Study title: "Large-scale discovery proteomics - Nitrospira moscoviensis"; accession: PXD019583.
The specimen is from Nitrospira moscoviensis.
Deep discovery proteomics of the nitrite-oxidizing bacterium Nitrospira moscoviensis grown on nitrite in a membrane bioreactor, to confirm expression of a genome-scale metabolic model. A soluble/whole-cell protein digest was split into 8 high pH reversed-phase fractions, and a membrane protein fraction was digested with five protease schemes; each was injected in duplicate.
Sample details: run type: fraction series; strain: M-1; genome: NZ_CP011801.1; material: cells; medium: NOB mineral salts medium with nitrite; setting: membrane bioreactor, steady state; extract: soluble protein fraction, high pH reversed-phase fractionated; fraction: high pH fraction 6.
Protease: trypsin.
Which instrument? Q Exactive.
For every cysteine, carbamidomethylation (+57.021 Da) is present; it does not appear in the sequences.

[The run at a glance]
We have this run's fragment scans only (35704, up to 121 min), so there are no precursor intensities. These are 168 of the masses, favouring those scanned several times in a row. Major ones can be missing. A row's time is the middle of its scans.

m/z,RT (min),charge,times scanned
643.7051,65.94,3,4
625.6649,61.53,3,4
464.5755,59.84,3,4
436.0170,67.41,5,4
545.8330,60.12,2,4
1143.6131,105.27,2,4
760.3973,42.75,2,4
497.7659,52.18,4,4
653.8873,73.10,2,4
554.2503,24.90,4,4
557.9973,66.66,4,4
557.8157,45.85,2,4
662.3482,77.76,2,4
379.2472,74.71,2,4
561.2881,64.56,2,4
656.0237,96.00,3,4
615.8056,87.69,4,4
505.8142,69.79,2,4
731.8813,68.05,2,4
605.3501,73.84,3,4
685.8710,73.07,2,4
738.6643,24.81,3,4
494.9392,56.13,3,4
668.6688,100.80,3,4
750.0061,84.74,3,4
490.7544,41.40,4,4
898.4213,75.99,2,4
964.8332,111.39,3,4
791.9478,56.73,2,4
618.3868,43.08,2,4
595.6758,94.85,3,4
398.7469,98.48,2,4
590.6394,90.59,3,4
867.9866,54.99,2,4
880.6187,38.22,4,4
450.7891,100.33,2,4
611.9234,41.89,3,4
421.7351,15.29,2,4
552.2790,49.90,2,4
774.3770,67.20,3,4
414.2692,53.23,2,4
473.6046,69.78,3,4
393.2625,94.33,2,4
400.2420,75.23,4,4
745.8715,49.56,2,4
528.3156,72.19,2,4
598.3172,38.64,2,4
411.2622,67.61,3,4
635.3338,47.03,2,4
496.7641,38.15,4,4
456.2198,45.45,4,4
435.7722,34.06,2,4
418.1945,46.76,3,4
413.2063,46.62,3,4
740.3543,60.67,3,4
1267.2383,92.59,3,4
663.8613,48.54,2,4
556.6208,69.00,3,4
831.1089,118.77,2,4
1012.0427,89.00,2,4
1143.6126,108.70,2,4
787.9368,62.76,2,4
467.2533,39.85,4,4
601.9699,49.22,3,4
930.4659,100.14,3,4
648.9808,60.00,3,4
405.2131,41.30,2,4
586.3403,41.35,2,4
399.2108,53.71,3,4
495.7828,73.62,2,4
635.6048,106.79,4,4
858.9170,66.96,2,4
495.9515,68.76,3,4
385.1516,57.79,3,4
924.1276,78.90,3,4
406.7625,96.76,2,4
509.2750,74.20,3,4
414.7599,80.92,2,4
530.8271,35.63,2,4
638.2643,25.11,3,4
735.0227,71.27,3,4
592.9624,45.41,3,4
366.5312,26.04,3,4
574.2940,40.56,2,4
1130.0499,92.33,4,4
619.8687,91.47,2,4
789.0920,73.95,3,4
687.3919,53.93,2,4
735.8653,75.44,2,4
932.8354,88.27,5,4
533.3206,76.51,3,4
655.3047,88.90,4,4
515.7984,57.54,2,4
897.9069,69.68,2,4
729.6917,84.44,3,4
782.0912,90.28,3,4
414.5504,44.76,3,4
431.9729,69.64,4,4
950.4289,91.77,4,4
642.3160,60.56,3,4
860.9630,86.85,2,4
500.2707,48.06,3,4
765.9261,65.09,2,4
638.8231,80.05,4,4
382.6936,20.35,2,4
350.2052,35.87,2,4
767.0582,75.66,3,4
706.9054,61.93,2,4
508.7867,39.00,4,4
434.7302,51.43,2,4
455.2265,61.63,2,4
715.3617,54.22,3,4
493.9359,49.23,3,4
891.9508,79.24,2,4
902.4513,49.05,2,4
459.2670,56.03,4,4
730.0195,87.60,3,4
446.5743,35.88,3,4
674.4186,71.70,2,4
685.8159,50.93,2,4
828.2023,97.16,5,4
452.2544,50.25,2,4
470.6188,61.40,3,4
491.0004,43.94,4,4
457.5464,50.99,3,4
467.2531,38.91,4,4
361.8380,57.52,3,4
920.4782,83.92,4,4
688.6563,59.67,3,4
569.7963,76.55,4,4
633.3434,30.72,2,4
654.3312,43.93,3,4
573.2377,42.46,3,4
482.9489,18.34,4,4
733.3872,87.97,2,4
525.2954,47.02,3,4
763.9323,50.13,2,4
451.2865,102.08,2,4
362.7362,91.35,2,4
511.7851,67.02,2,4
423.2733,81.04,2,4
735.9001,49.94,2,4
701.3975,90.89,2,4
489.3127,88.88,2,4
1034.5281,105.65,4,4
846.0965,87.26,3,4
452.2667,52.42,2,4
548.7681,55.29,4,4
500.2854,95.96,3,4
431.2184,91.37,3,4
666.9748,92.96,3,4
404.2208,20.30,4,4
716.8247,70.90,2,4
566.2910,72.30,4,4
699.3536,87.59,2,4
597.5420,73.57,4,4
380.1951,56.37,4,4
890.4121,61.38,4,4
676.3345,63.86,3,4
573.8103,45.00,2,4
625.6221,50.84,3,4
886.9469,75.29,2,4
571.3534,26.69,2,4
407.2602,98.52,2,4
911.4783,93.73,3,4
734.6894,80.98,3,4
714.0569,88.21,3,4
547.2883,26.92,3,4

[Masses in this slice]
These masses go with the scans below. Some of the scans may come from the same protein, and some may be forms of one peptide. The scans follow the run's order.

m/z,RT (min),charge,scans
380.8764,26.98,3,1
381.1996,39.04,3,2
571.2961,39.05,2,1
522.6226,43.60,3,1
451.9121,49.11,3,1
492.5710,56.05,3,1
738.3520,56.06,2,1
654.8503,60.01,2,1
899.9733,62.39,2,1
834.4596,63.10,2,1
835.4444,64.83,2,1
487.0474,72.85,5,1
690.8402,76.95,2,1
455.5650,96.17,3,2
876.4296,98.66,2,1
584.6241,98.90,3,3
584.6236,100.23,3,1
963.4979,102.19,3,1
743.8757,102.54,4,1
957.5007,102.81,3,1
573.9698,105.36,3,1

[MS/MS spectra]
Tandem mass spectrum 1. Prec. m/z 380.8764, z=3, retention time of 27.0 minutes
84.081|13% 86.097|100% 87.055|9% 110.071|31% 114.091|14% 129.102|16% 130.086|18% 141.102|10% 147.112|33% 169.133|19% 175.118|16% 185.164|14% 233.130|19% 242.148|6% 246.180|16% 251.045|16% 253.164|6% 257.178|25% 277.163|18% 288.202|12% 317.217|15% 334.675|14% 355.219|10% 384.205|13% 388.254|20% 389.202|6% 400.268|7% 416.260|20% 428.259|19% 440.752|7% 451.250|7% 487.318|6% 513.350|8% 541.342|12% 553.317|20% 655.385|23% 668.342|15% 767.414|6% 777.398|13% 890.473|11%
Annotated peaks:
y1	175.118
y2	288.202
y3	416.260
y4	553.317
y4++	277.163
y5	668.342
y5++	334.675
y6	767.414
y6++	384.205
y7++	440.752
a2	233.130
internal QI	242.148
immonium L/I	86.097
immonium H	110.071
Leading candidate: M(ox)ILVDHQIR, probability 99%
From: Putative dCTP deaminase (NITMOv2_3786, A0A0K2GHR9)
Apparently also in the isolation window: LRGTLNVAAVK, 3+, precursor 381.24. Ions: y1 147.112, y2 246.180, y3 317.217, y4 388.254, b4 428.259, y5 487.318, b5 541.342, b6 655.385

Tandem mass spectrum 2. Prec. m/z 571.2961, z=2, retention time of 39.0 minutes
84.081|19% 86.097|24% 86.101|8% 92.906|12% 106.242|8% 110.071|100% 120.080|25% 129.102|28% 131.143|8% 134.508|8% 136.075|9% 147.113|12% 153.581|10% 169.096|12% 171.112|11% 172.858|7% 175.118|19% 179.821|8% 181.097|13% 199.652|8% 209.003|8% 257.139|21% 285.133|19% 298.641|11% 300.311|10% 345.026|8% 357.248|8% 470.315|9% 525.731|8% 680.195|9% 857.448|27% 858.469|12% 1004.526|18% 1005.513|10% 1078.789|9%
Annotated peaks:
y1	175.118
y7	857.448
y8	1004.526
b2	285.133
a2	257.139
immonium L/I	86.097
immonium H	110.071
immonium F	120.080
Leading candidate: HFGVEFIHR, probability 90%
From: Response regulatory domain-containing protein (NITMOv2_0528, A0A0K2G7Y6)

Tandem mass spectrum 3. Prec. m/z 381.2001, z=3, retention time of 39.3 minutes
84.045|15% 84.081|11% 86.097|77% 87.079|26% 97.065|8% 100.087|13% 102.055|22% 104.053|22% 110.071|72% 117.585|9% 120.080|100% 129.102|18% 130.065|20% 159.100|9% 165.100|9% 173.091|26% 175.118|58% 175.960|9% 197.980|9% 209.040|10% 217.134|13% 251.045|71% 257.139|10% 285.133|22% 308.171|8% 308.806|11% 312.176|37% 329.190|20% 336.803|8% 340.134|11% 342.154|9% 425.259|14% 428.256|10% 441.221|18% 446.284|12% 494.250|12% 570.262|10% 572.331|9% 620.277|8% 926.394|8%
Annotated peaks:
y1	175.118
y2	312.176
y3	425.259
y4	572.331
b2	285.133
b3	342.154
b4	441.221
b5	570.262
y8-NH3++	494.250
a2	257.139
immonium E-H2O	84.045
immonium L/I	86.097
immonium E	102.055
immonium H	110.071
immonium F	120.080
Leading candidate: HFGVEFIHR, probability 99%
From: Response regulatory domain-containing protein (NITMOv2_0528, A0A0K2G7Y6)

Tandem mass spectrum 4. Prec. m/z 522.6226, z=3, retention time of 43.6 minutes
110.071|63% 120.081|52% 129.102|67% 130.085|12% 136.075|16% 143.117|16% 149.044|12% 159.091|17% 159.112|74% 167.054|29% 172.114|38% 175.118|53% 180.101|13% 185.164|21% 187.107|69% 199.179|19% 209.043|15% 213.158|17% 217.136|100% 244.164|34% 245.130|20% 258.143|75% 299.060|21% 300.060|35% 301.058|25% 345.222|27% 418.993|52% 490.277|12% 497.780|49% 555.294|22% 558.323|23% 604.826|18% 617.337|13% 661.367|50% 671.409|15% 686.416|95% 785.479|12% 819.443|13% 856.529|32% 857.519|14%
Annotated peaks:
y1	175.118
y3	345.222
y8++	497.780
y9++	555.294
y10++	604.826
y11++	661.367
b2	245.130
a2	217.136
immonium H	110.071
Leading candidate: MILVDHQIRDAVR, probability 99%
From: Putative dCTP deaminase (NITMOv2_3786, A0A0K2GHR9)

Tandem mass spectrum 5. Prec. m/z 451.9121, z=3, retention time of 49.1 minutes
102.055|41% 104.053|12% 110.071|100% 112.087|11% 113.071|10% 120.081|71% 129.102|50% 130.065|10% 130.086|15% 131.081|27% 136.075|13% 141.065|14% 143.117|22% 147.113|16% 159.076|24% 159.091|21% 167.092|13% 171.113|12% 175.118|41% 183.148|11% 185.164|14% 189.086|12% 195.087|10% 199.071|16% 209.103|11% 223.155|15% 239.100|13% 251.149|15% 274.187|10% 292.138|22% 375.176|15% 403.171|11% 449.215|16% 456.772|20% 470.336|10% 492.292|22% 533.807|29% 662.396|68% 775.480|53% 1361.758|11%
Annotated peaks:
y1	175.118
y2	274.187
y4	492.292
y6	662.396
y7	775.480
y8++	456.772
y10++	533.807
b2	159.076
b2-H2O	141.065
a2	131.081
internal LG-CO	143.117
internal GH-CO	167.092
internal LG	171.113
internal GH	195.087
internal HL-CO	223.155
internal HL	251.149
internal PGH	292.138
immonium E	102.055
immonium H	110.071
immonium R-NH3	112.087
immonium F	120.081
Leading candidate: ASEPGHLGLFAVR, probability 99%
From: Oxygen sensor histidine kinase NreB (NITMOv2_2759, A0A0K2GE79)

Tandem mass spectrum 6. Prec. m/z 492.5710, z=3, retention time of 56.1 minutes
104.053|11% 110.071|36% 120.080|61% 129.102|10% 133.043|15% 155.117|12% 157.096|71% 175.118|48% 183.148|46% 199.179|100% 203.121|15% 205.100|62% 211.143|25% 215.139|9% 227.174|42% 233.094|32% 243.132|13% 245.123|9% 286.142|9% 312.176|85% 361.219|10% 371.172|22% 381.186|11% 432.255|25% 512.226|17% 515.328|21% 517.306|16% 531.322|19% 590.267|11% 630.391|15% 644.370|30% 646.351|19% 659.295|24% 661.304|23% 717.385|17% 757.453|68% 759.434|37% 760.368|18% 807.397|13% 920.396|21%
Annotated peaks:
y1	175.118
y2	312.176
y4	590.267
y5	661.304
y6	760.368
y7	920.396
b2	233.094
a2	205.100
internal PLC	371.172
immonium M	104.053
immonium H	110.071
immonium C(cam)	133.043
Leading candidate: TMLPLCVAYDHR, probability 90%
From: Dihydrolipoamide acetyltransferase component of pyruvate dehydrogenase complex (aceF, A0A0K2GHK3)
Apparently also in the isolation window: HSGVMFVADVAVSR, 3+, precursor 492.25. Ions: y3 361.219, b4 381.186, y4 432.255, b5 512.226, y5 531.322, y6 646.351, b6 659.295, y7 717.385

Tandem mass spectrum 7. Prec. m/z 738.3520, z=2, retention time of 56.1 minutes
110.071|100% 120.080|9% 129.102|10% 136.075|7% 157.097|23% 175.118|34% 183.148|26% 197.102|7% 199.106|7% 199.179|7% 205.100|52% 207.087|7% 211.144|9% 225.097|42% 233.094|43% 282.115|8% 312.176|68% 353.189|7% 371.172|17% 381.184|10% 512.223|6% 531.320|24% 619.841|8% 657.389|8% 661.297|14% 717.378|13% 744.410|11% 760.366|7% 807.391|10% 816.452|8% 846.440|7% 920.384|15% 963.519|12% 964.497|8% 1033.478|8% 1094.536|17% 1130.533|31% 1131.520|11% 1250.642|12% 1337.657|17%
The same neutral mass as scan 6, in a different charge state and at about the same time. The peaks in common include scan 6's b2, y1, y2, y5, y6 and y7.
Annotated peaks:
y1	175.118
y2	312.176
y5	661.297
y6	760.366
y7	920.384
y8	1033.478
y9	1130.533
b2	233.094
a2	205.100
internal LP-CO	183.148
internal LP	211.144
internal PLC	371.172
immonium H	110.071
immonium Y	136.075
Leading candidate: TMLPLCVAYDHR, probability 90%
From: Dihydrolipoamide acetyltransferase component of pyruvate dehydrogenase complex (aceF, A0A0K2GHK3)
Apparently also in the isolation window: HSGVMFVADVAVSR, 2+, precursor 737.87. Ions: b2 225.097, b3 282.115, b4 381.184, b5 512.223, y5 531.320, y8 816.452, y9 963.519, y12 1250.642

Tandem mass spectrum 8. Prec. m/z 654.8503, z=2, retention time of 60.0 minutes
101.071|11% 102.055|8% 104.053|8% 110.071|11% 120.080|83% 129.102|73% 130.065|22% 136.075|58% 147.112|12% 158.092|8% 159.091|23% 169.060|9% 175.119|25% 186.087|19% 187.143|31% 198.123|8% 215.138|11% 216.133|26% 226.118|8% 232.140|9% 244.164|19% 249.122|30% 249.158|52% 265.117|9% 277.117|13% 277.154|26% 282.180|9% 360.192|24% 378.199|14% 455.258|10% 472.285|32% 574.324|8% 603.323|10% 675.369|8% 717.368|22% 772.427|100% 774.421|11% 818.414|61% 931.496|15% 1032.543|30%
Annotated peaks:
y1	175.119
y4	472.285
y5	603.323
y6	717.368
y7	818.414
y8	931.496
y9	1032.543
b2	277.154
b3	378.199
y1-NH3	158.092
y4-NH3	455.258
b3-H2O	360.192
b5-H2O	574.324
a2	249.158
internal TI-CO	187.143
internal TI	215.138
internal YT	265.117
immonium M	104.053
immonium Y	136.075
Leading candidate: LYTITNMPISR, probability 99%
From: Arsenosugar biosynthesis radical SAM protein ArsS-like C-terminal domain-containing protein (NITMOv2_4158, A0A0K2GHU4)

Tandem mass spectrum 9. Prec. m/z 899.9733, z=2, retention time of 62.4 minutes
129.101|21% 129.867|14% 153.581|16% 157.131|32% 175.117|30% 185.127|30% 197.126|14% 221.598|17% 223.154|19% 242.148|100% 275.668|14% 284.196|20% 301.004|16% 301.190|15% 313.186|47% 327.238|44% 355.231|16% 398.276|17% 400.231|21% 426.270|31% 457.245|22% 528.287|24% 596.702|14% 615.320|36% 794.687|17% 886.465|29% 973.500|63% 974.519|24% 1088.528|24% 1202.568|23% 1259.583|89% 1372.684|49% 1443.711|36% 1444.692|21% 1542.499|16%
Annotated peaks:
y1	175.117
y3	400.231
y4	457.245
y5	528.287
y6	615.320
y9	886.465
y10	973.500
y11	1088.528
y12	1202.568
y13	1259.583
y14	1372.684
y15	1443.711
b2	185.127
b3	242.148
b4	355.231
b5	426.270
a2	157.131
a4	327.238
a5	398.276
internal LGI	284.196
Leading candidate: ALGIALGNDSGTLSAGPQR isolated at M+1, probability 99%
From: Oxygen sensor histidine kinase NreB (NITMOv2_2759, A0A0K2GE79)

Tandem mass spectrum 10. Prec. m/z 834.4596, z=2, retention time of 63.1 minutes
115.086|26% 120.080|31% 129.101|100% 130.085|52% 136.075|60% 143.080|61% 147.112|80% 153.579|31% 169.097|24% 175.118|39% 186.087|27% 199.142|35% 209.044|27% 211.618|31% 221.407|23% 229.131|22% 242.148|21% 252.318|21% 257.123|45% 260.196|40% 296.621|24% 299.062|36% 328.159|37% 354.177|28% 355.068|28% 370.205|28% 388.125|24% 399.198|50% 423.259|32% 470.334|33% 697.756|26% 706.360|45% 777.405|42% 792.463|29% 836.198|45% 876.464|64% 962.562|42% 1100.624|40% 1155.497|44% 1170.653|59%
Annotated peaks:
y1	147.112
y2	260.196
y3	423.259
y6	792.463
y8	962.562
y10	1170.653
b2	143.080
b4	328.159
b5	399.198
b8	706.360
b9	777.405
b10	876.464
y1-H2O	129.101
y1-NH3	130.085
a2	115.086
internal GQ	186.087
internal LQ	242.148
internal QQ	257.123
internal LQQ	370.205
immonium Y	136.075
Leading candidate: AAGQAVAHAVLQQYLK, probability 99%
From: asparagine synthase (glutamine-hydrolyzing) (NITMOv2_3390, A0A0K2GGN6)

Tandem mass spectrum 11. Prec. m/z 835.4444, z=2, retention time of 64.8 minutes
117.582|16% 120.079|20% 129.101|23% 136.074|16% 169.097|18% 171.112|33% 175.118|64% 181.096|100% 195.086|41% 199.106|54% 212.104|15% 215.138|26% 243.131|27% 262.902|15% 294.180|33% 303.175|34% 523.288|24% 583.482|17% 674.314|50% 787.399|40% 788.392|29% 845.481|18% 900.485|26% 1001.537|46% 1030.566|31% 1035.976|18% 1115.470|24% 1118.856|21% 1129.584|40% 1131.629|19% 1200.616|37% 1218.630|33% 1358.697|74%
Annotated peaks:
y1	175.118
y3	303.175
y7	674.314
y8	787.399
y9	900.485
y10	1001.537
y11	1129.584
y12	1200.616
y14	1358.697
b2	199.106
b2-H2O	181.096
b3-H2O	294.180
b6-H2O	523.288
a2	171.112
internal TI	215.138
Leading candidate: PTIGTAQTLLGNAEAGR, probability 99%
From: Putative Cytochrome c (NITMOv2_3943, A0A0K2GH87)

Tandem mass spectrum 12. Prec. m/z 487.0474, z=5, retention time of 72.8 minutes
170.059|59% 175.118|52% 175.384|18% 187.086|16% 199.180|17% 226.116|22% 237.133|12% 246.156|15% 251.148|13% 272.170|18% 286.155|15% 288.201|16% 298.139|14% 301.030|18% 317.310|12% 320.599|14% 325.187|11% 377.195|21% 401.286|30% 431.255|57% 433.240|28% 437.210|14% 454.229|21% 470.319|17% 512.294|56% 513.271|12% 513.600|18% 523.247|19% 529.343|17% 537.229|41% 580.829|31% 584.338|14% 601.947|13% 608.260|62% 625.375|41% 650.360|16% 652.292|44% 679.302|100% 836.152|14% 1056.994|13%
Annotated peaks:
y1	175.118
y2	288.201
y4	512.294
y5	625.375
y7++	431.255
y10++	580.829
y11+++	433.240
b2	286.155
internal HALD	437.210
Leading candidate: VWGEGYALEEHALDVHIHSLR, probability 90%
From: Phosphate regulon transcriptional regulatory protein PhoB (NITMOv2_4755, A0A0K2GJU6)

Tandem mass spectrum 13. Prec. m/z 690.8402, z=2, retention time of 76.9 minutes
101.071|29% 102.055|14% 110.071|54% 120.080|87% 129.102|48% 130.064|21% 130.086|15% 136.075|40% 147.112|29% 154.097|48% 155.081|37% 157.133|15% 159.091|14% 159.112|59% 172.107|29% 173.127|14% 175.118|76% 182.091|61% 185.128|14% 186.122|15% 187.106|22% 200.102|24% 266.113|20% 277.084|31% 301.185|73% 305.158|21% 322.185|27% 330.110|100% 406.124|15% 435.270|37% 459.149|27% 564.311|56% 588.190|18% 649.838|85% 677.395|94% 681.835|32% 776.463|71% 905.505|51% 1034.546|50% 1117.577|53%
Annotated peaks:
y1	175.118
y2	322.185
y3	435.270
y4	564.311
y5	677.395
y6	776.463
y7	905.505
y8	1034.546
b2	200.102
y2-NH3	305.158
y9-CH4SO	1117.577
b2-H2O	182.091
b3-NH3	330.110
b4-NH3	459.149
b5-NH3	588.190
a1	101.071
a2	172.107
p-H2O++	681.835
internal M(ox)E	277.084
internal M(ox)EE	406.124
immonium E	102.055
immonium F	120.080
Leading candidate: QAM(ox)EEVLELFR, probability 99%
From: Putative dCTP deaminase (NITMOv2_3786, A0A0K2GHR9)

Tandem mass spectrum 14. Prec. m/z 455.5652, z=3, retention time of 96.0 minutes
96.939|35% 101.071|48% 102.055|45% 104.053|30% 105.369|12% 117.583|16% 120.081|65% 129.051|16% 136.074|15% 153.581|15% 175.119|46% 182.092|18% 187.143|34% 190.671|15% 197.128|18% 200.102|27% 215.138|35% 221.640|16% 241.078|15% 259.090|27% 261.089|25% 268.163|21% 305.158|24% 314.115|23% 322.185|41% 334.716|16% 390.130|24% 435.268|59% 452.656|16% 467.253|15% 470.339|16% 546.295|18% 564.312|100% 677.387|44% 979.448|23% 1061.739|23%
Relative to scan 13, the neutral mass is about 15.99 Da lighter. Recurring here: that scan's b2, y1, y2, y3, y4 and y5.
Annotated peaks:
y1	175.119
y2	322.185
y3	435.268
y4	564.312
y5	677.387
b2	200.102
y2-NH3	305.158
y4-H2O	546.295
b2-H2O	182.092
b3-NH3	314.115
a1	101.071
internal EE	259.090
internal ME	261.089
internal MEE	390.130
immonium E	102.055
immonium M	104.053
immonium F	120.081
Leading candidate: QAMEEVLELFR, probability 99%
From: Putative dCTP deaminase (NITMOv2_3786, A0A0K2GHR9)

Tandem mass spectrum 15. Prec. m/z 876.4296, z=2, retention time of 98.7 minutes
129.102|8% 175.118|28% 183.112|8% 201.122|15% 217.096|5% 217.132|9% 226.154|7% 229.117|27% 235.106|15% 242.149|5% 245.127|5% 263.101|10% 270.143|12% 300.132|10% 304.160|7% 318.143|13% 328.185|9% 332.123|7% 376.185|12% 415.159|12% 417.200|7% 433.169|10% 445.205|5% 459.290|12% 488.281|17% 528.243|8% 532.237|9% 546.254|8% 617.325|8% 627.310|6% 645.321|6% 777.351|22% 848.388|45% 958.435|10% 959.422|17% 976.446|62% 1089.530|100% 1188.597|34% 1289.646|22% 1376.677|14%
Annotated peaks:
y1	175.118
y2	304.160
y4	488.281
y5	617.325
y6	777.351
y7	848.388
y8	976.446
y9	1089.530
y10	1188.597
y11	1289.646
y11++	645.321
y12	1376.677
b2	229.117
b3	376.185
y8-H2O	958.435
y8-NH3	959.422
b4-H2O	445.205
b5-H2O	546.254
a2	201.122
internal FS-H2O	217.096
internal FS	235.106
internal IQ	242.149
internal DF	263.101
Leading candidate: LDFSTVIQACEALER, probability 99%
From: Putative dCTP deaminase (NITMOv2_3786, A0A0K2GHR9)

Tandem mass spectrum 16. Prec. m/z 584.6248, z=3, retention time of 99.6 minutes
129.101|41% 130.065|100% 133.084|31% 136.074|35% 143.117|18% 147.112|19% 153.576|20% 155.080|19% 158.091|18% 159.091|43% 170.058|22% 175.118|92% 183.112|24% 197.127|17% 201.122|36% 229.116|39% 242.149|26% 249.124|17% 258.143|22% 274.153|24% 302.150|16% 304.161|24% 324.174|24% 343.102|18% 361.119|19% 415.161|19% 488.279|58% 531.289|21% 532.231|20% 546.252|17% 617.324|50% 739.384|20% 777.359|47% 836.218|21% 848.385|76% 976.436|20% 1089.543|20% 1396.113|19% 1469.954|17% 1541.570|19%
Same neutral mass as scan 15, in a different charge state. The peaks in common include scan 15's y1, y2, y4, y5, y6, y7, y8 and y9.
Annotated peaks:
y1	175.118
y2	304.161
y4	488.279
y5	617.324
y6	777.359
y7	848.385
y8	976.436
y9	1089.543
b2	229.116
y1-NH3	158.091
b5-H2O	546.252
a2	201.122
internal IQ	242.149
internal ACE-H2O	343.102
internal ACE	361.119
Leading candidate: LDFSTVIQACEALER, probability 99%
From: Putative dCTP deaminase (NITMOv2_3786, A0A0K2GHR9)

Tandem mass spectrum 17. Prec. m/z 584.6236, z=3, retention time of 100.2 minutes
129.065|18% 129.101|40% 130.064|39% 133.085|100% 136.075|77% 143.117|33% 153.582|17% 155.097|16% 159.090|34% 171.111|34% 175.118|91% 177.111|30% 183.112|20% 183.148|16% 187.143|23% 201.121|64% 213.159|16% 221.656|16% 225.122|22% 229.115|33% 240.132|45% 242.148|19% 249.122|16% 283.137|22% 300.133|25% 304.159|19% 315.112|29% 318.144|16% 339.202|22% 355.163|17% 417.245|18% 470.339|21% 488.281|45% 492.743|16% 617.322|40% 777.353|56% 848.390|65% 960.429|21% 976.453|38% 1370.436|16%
Same precursor as scan 16. The peaks in common include that scan's b2, y1, y2, y4, y5, y6, y7 and y8.
Annotated peaks:
y1	175.118
y2	304.159
y3	417.245
y4	488.281
y5	617.322
y6	777.353
y7	848.390
y8	976.453
b2	229.115
a2	201.121
Leading candidate: LDFSTVIQACEALER, probability 99%
From: Putative dCTP deaminase (NITMOv2_3786, A0A0K2GHR9)

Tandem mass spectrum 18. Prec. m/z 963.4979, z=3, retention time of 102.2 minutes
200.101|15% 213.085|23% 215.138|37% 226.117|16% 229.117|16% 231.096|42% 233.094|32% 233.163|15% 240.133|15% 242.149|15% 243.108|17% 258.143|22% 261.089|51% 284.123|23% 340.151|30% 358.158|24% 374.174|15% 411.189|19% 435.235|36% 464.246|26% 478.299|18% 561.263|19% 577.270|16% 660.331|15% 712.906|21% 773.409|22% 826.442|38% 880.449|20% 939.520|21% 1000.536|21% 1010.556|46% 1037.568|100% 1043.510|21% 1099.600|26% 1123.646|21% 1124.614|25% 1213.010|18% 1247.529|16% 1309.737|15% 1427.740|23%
Annotated peaks:
y5	561.263
y6	660.331
y7	773.409
y9	1000.536
y10	1099.600
y14	1427.740
Leading candidate: M(ox)KVELPFLAEGVEGGDVVQVLVAEGER isolated at M+2, probability 60%
From: Dihydrolipoamide acetyltransferase component of pyruvate dehydrogenase complex (aceF, A0A0K2GHK3), if the peptide is right

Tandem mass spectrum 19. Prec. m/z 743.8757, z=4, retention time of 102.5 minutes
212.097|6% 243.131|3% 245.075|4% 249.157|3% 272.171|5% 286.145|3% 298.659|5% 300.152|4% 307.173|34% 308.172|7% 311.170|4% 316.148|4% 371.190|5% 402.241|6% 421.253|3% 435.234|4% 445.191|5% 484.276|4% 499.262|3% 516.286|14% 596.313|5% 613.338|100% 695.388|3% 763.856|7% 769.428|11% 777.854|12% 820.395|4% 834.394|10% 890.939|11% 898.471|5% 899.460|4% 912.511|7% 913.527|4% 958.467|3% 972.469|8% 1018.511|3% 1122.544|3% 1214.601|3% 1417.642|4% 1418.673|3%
Annotated peaks: -
Leading candidate: not identified

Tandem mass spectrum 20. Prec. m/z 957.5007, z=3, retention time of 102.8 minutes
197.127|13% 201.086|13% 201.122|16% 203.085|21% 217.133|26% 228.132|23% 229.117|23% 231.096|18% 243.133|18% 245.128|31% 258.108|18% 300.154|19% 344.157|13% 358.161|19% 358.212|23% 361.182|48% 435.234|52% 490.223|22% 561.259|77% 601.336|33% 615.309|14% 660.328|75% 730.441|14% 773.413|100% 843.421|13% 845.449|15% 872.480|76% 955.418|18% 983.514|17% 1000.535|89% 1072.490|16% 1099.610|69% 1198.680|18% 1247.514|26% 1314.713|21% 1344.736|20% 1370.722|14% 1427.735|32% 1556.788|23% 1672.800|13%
Annotated peaks:
y3	361.182
y4	490.223
y5	561.259
y6	660.328
y7	773.413
y8	872.480
y9	1000.535
y10	1099.610
y11	1198.680
y13	1370.722
y14	1427.735
y15	1556.788
b5	601.336
b7	845.449
b12	1314.713
b16	1672.800
y3-NH3	344.157
y9-NH3	983.514
internal AE	201.086
internal VE-CO	201.122
internal PF-CO	217.133
internal VQ	228.132
internal VE	229.117
internal EL	243.133
internal PF	245.128
internal AEG	258.108
internal VAE	300.154
internal LPF	358.212
internal PFLAEG	615.309
Leading candidate: MKVELPFLAEGVEGGDVVQVLVAEGER, probability 99%
From: Dihydrolipoamide acetyltransferase component of pyruvate dehydrogenase complex (aceF, A0A0K2GHK3)

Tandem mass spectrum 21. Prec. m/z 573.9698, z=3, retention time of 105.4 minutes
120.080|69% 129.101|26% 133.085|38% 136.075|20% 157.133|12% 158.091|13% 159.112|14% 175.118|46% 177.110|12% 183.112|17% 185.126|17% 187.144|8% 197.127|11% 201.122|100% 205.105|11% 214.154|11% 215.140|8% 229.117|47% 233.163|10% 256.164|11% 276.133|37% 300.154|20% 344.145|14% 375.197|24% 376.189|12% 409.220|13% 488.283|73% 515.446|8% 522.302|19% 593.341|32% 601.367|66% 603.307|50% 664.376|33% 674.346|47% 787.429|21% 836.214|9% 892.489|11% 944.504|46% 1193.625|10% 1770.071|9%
Annotated peaks:
y1	175.118
y3	375.197
y4	488.283
y5	603.307
y6	674.346
y7	787.429
b2	229.117
b3	376.189
y1-NH3	158.091
a2	201.122
internal LA-CO	157.133
internal LA	185.126
internal FQ	276.133
internal LAD	300.154
immonium F	120.080
Leading candidate: DLFQISVELADLAER isolated at M+1, probability 99%
From: Dihydrolipoamide acetyltransferase component of pyruvate dehydrogenase complex (aceF, A0A0K2GHK3)

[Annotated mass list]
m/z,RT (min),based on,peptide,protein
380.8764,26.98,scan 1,M(ox)ILVDHQIR,Putative dCTP deaminase (A0A0K2GHR9)
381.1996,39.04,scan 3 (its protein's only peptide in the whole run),HFGVEFIHR,Response regulatory domain-containing protein (A0A0K2G7Y6) (rests on one peptide)
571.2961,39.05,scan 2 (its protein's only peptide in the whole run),HFGVEFIHR,Response regulatory domain-containing protein (A0A0K2G7Y6) (rests on one peptide)
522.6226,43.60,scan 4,MILVDHQIRDAVR,Putative dCTP deaminase (A0A0K2GHR9)
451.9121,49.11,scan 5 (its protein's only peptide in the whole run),ASEPGHLGLFAVR,Oxygen sensor histidine kinase NreB (A0A0K2GE79) (rests on one peptide)
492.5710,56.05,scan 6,TMLPLCVAYDHR,aceF
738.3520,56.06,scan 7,TMLPLCVAYDHR,aceF
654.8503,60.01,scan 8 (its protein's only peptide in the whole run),LYTITNMPISR,Arsenosugar biosynthesis radical SAM protein ArsS-like C-terminal domain-containing protein (A0A0K2GHU4) (rests on one peptide)
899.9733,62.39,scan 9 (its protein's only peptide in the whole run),ALGIALGNDSGTLSAGPQR isolated at M+1,Oxygen sensor histidine kinase NreB (A0A0K2GE79) (rests on one peptide)
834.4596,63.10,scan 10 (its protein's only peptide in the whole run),AAGQAVAHAVLQQYLK,asparagine synthase (glutamine-hydrolyzing) (A0A0K2GGN6) (rests on one peptide)
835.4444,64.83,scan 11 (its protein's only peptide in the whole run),PTIGTAQTLLGNAEAGR,Putative Cytochrome c (A0A0K2GH87) (rests on one peptide)
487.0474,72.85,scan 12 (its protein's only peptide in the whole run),VWGEGYALEEHALDVHIHSLR,Phosphate regulon transcriptional regulatory protein PhoB (A0A0K2GJU6) (rests on one peptide)
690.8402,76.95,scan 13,QAM(ox)EEVLELFR,Putative dCTP deaminase (A0A0K2GHR9)
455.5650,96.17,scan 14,QAMEEVLELFR,Putative dCTP deaminase (A0A0K2GHR9)
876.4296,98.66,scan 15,LDFSTVIQACEALER,Putative dCTP deaminase (A0A0K2GHR9)
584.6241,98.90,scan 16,LDFSTVIQACEALER,Putative dCTP deaminase (A0A0K2GHR9)
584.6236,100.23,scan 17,LDFSTVIQACEALER,Putative dCTP deaminase (A0A0K2GHR9)
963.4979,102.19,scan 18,M(ox)KVELPFLAEGVEGGDVVQVLVAEGER isolated at M+2 (uncertain),"aceF, if the peptide is right"
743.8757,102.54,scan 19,unassigned,-
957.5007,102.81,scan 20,MKVELPFLAEGVEGGDVVQVLVAEGER,aceF
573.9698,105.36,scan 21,DLFQISVELADLAER isolated at M+1,aceF

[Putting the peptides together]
- Scans 1, 4, 13, 14, 15, 16 and 17: 4 peptides of Putative dCTP deaminase (NITMOv2_3786, A0A0K2GHR9). These scans cover residues 1-13, 239-249 and 265-279 of its 304 residues.
- Scans 5 and 9: 2 peptides of Oxygen sensor histidine kinase NreB (NITMOv2_2759, A0A0K2GE79). These scans cover residues 724-736 and 774-792 of its 922 residues.
- Scans 6, 7, 20 and 21: 3 peptides of Dihydrolipoamide acetyltransferase component of pyruvate dehydrogenase complex (aceF, A0A0K2GHK3). These scans cover residues 1-27, 329-343 and 404-415 of its 443 residues. Scan 18 may belong here too.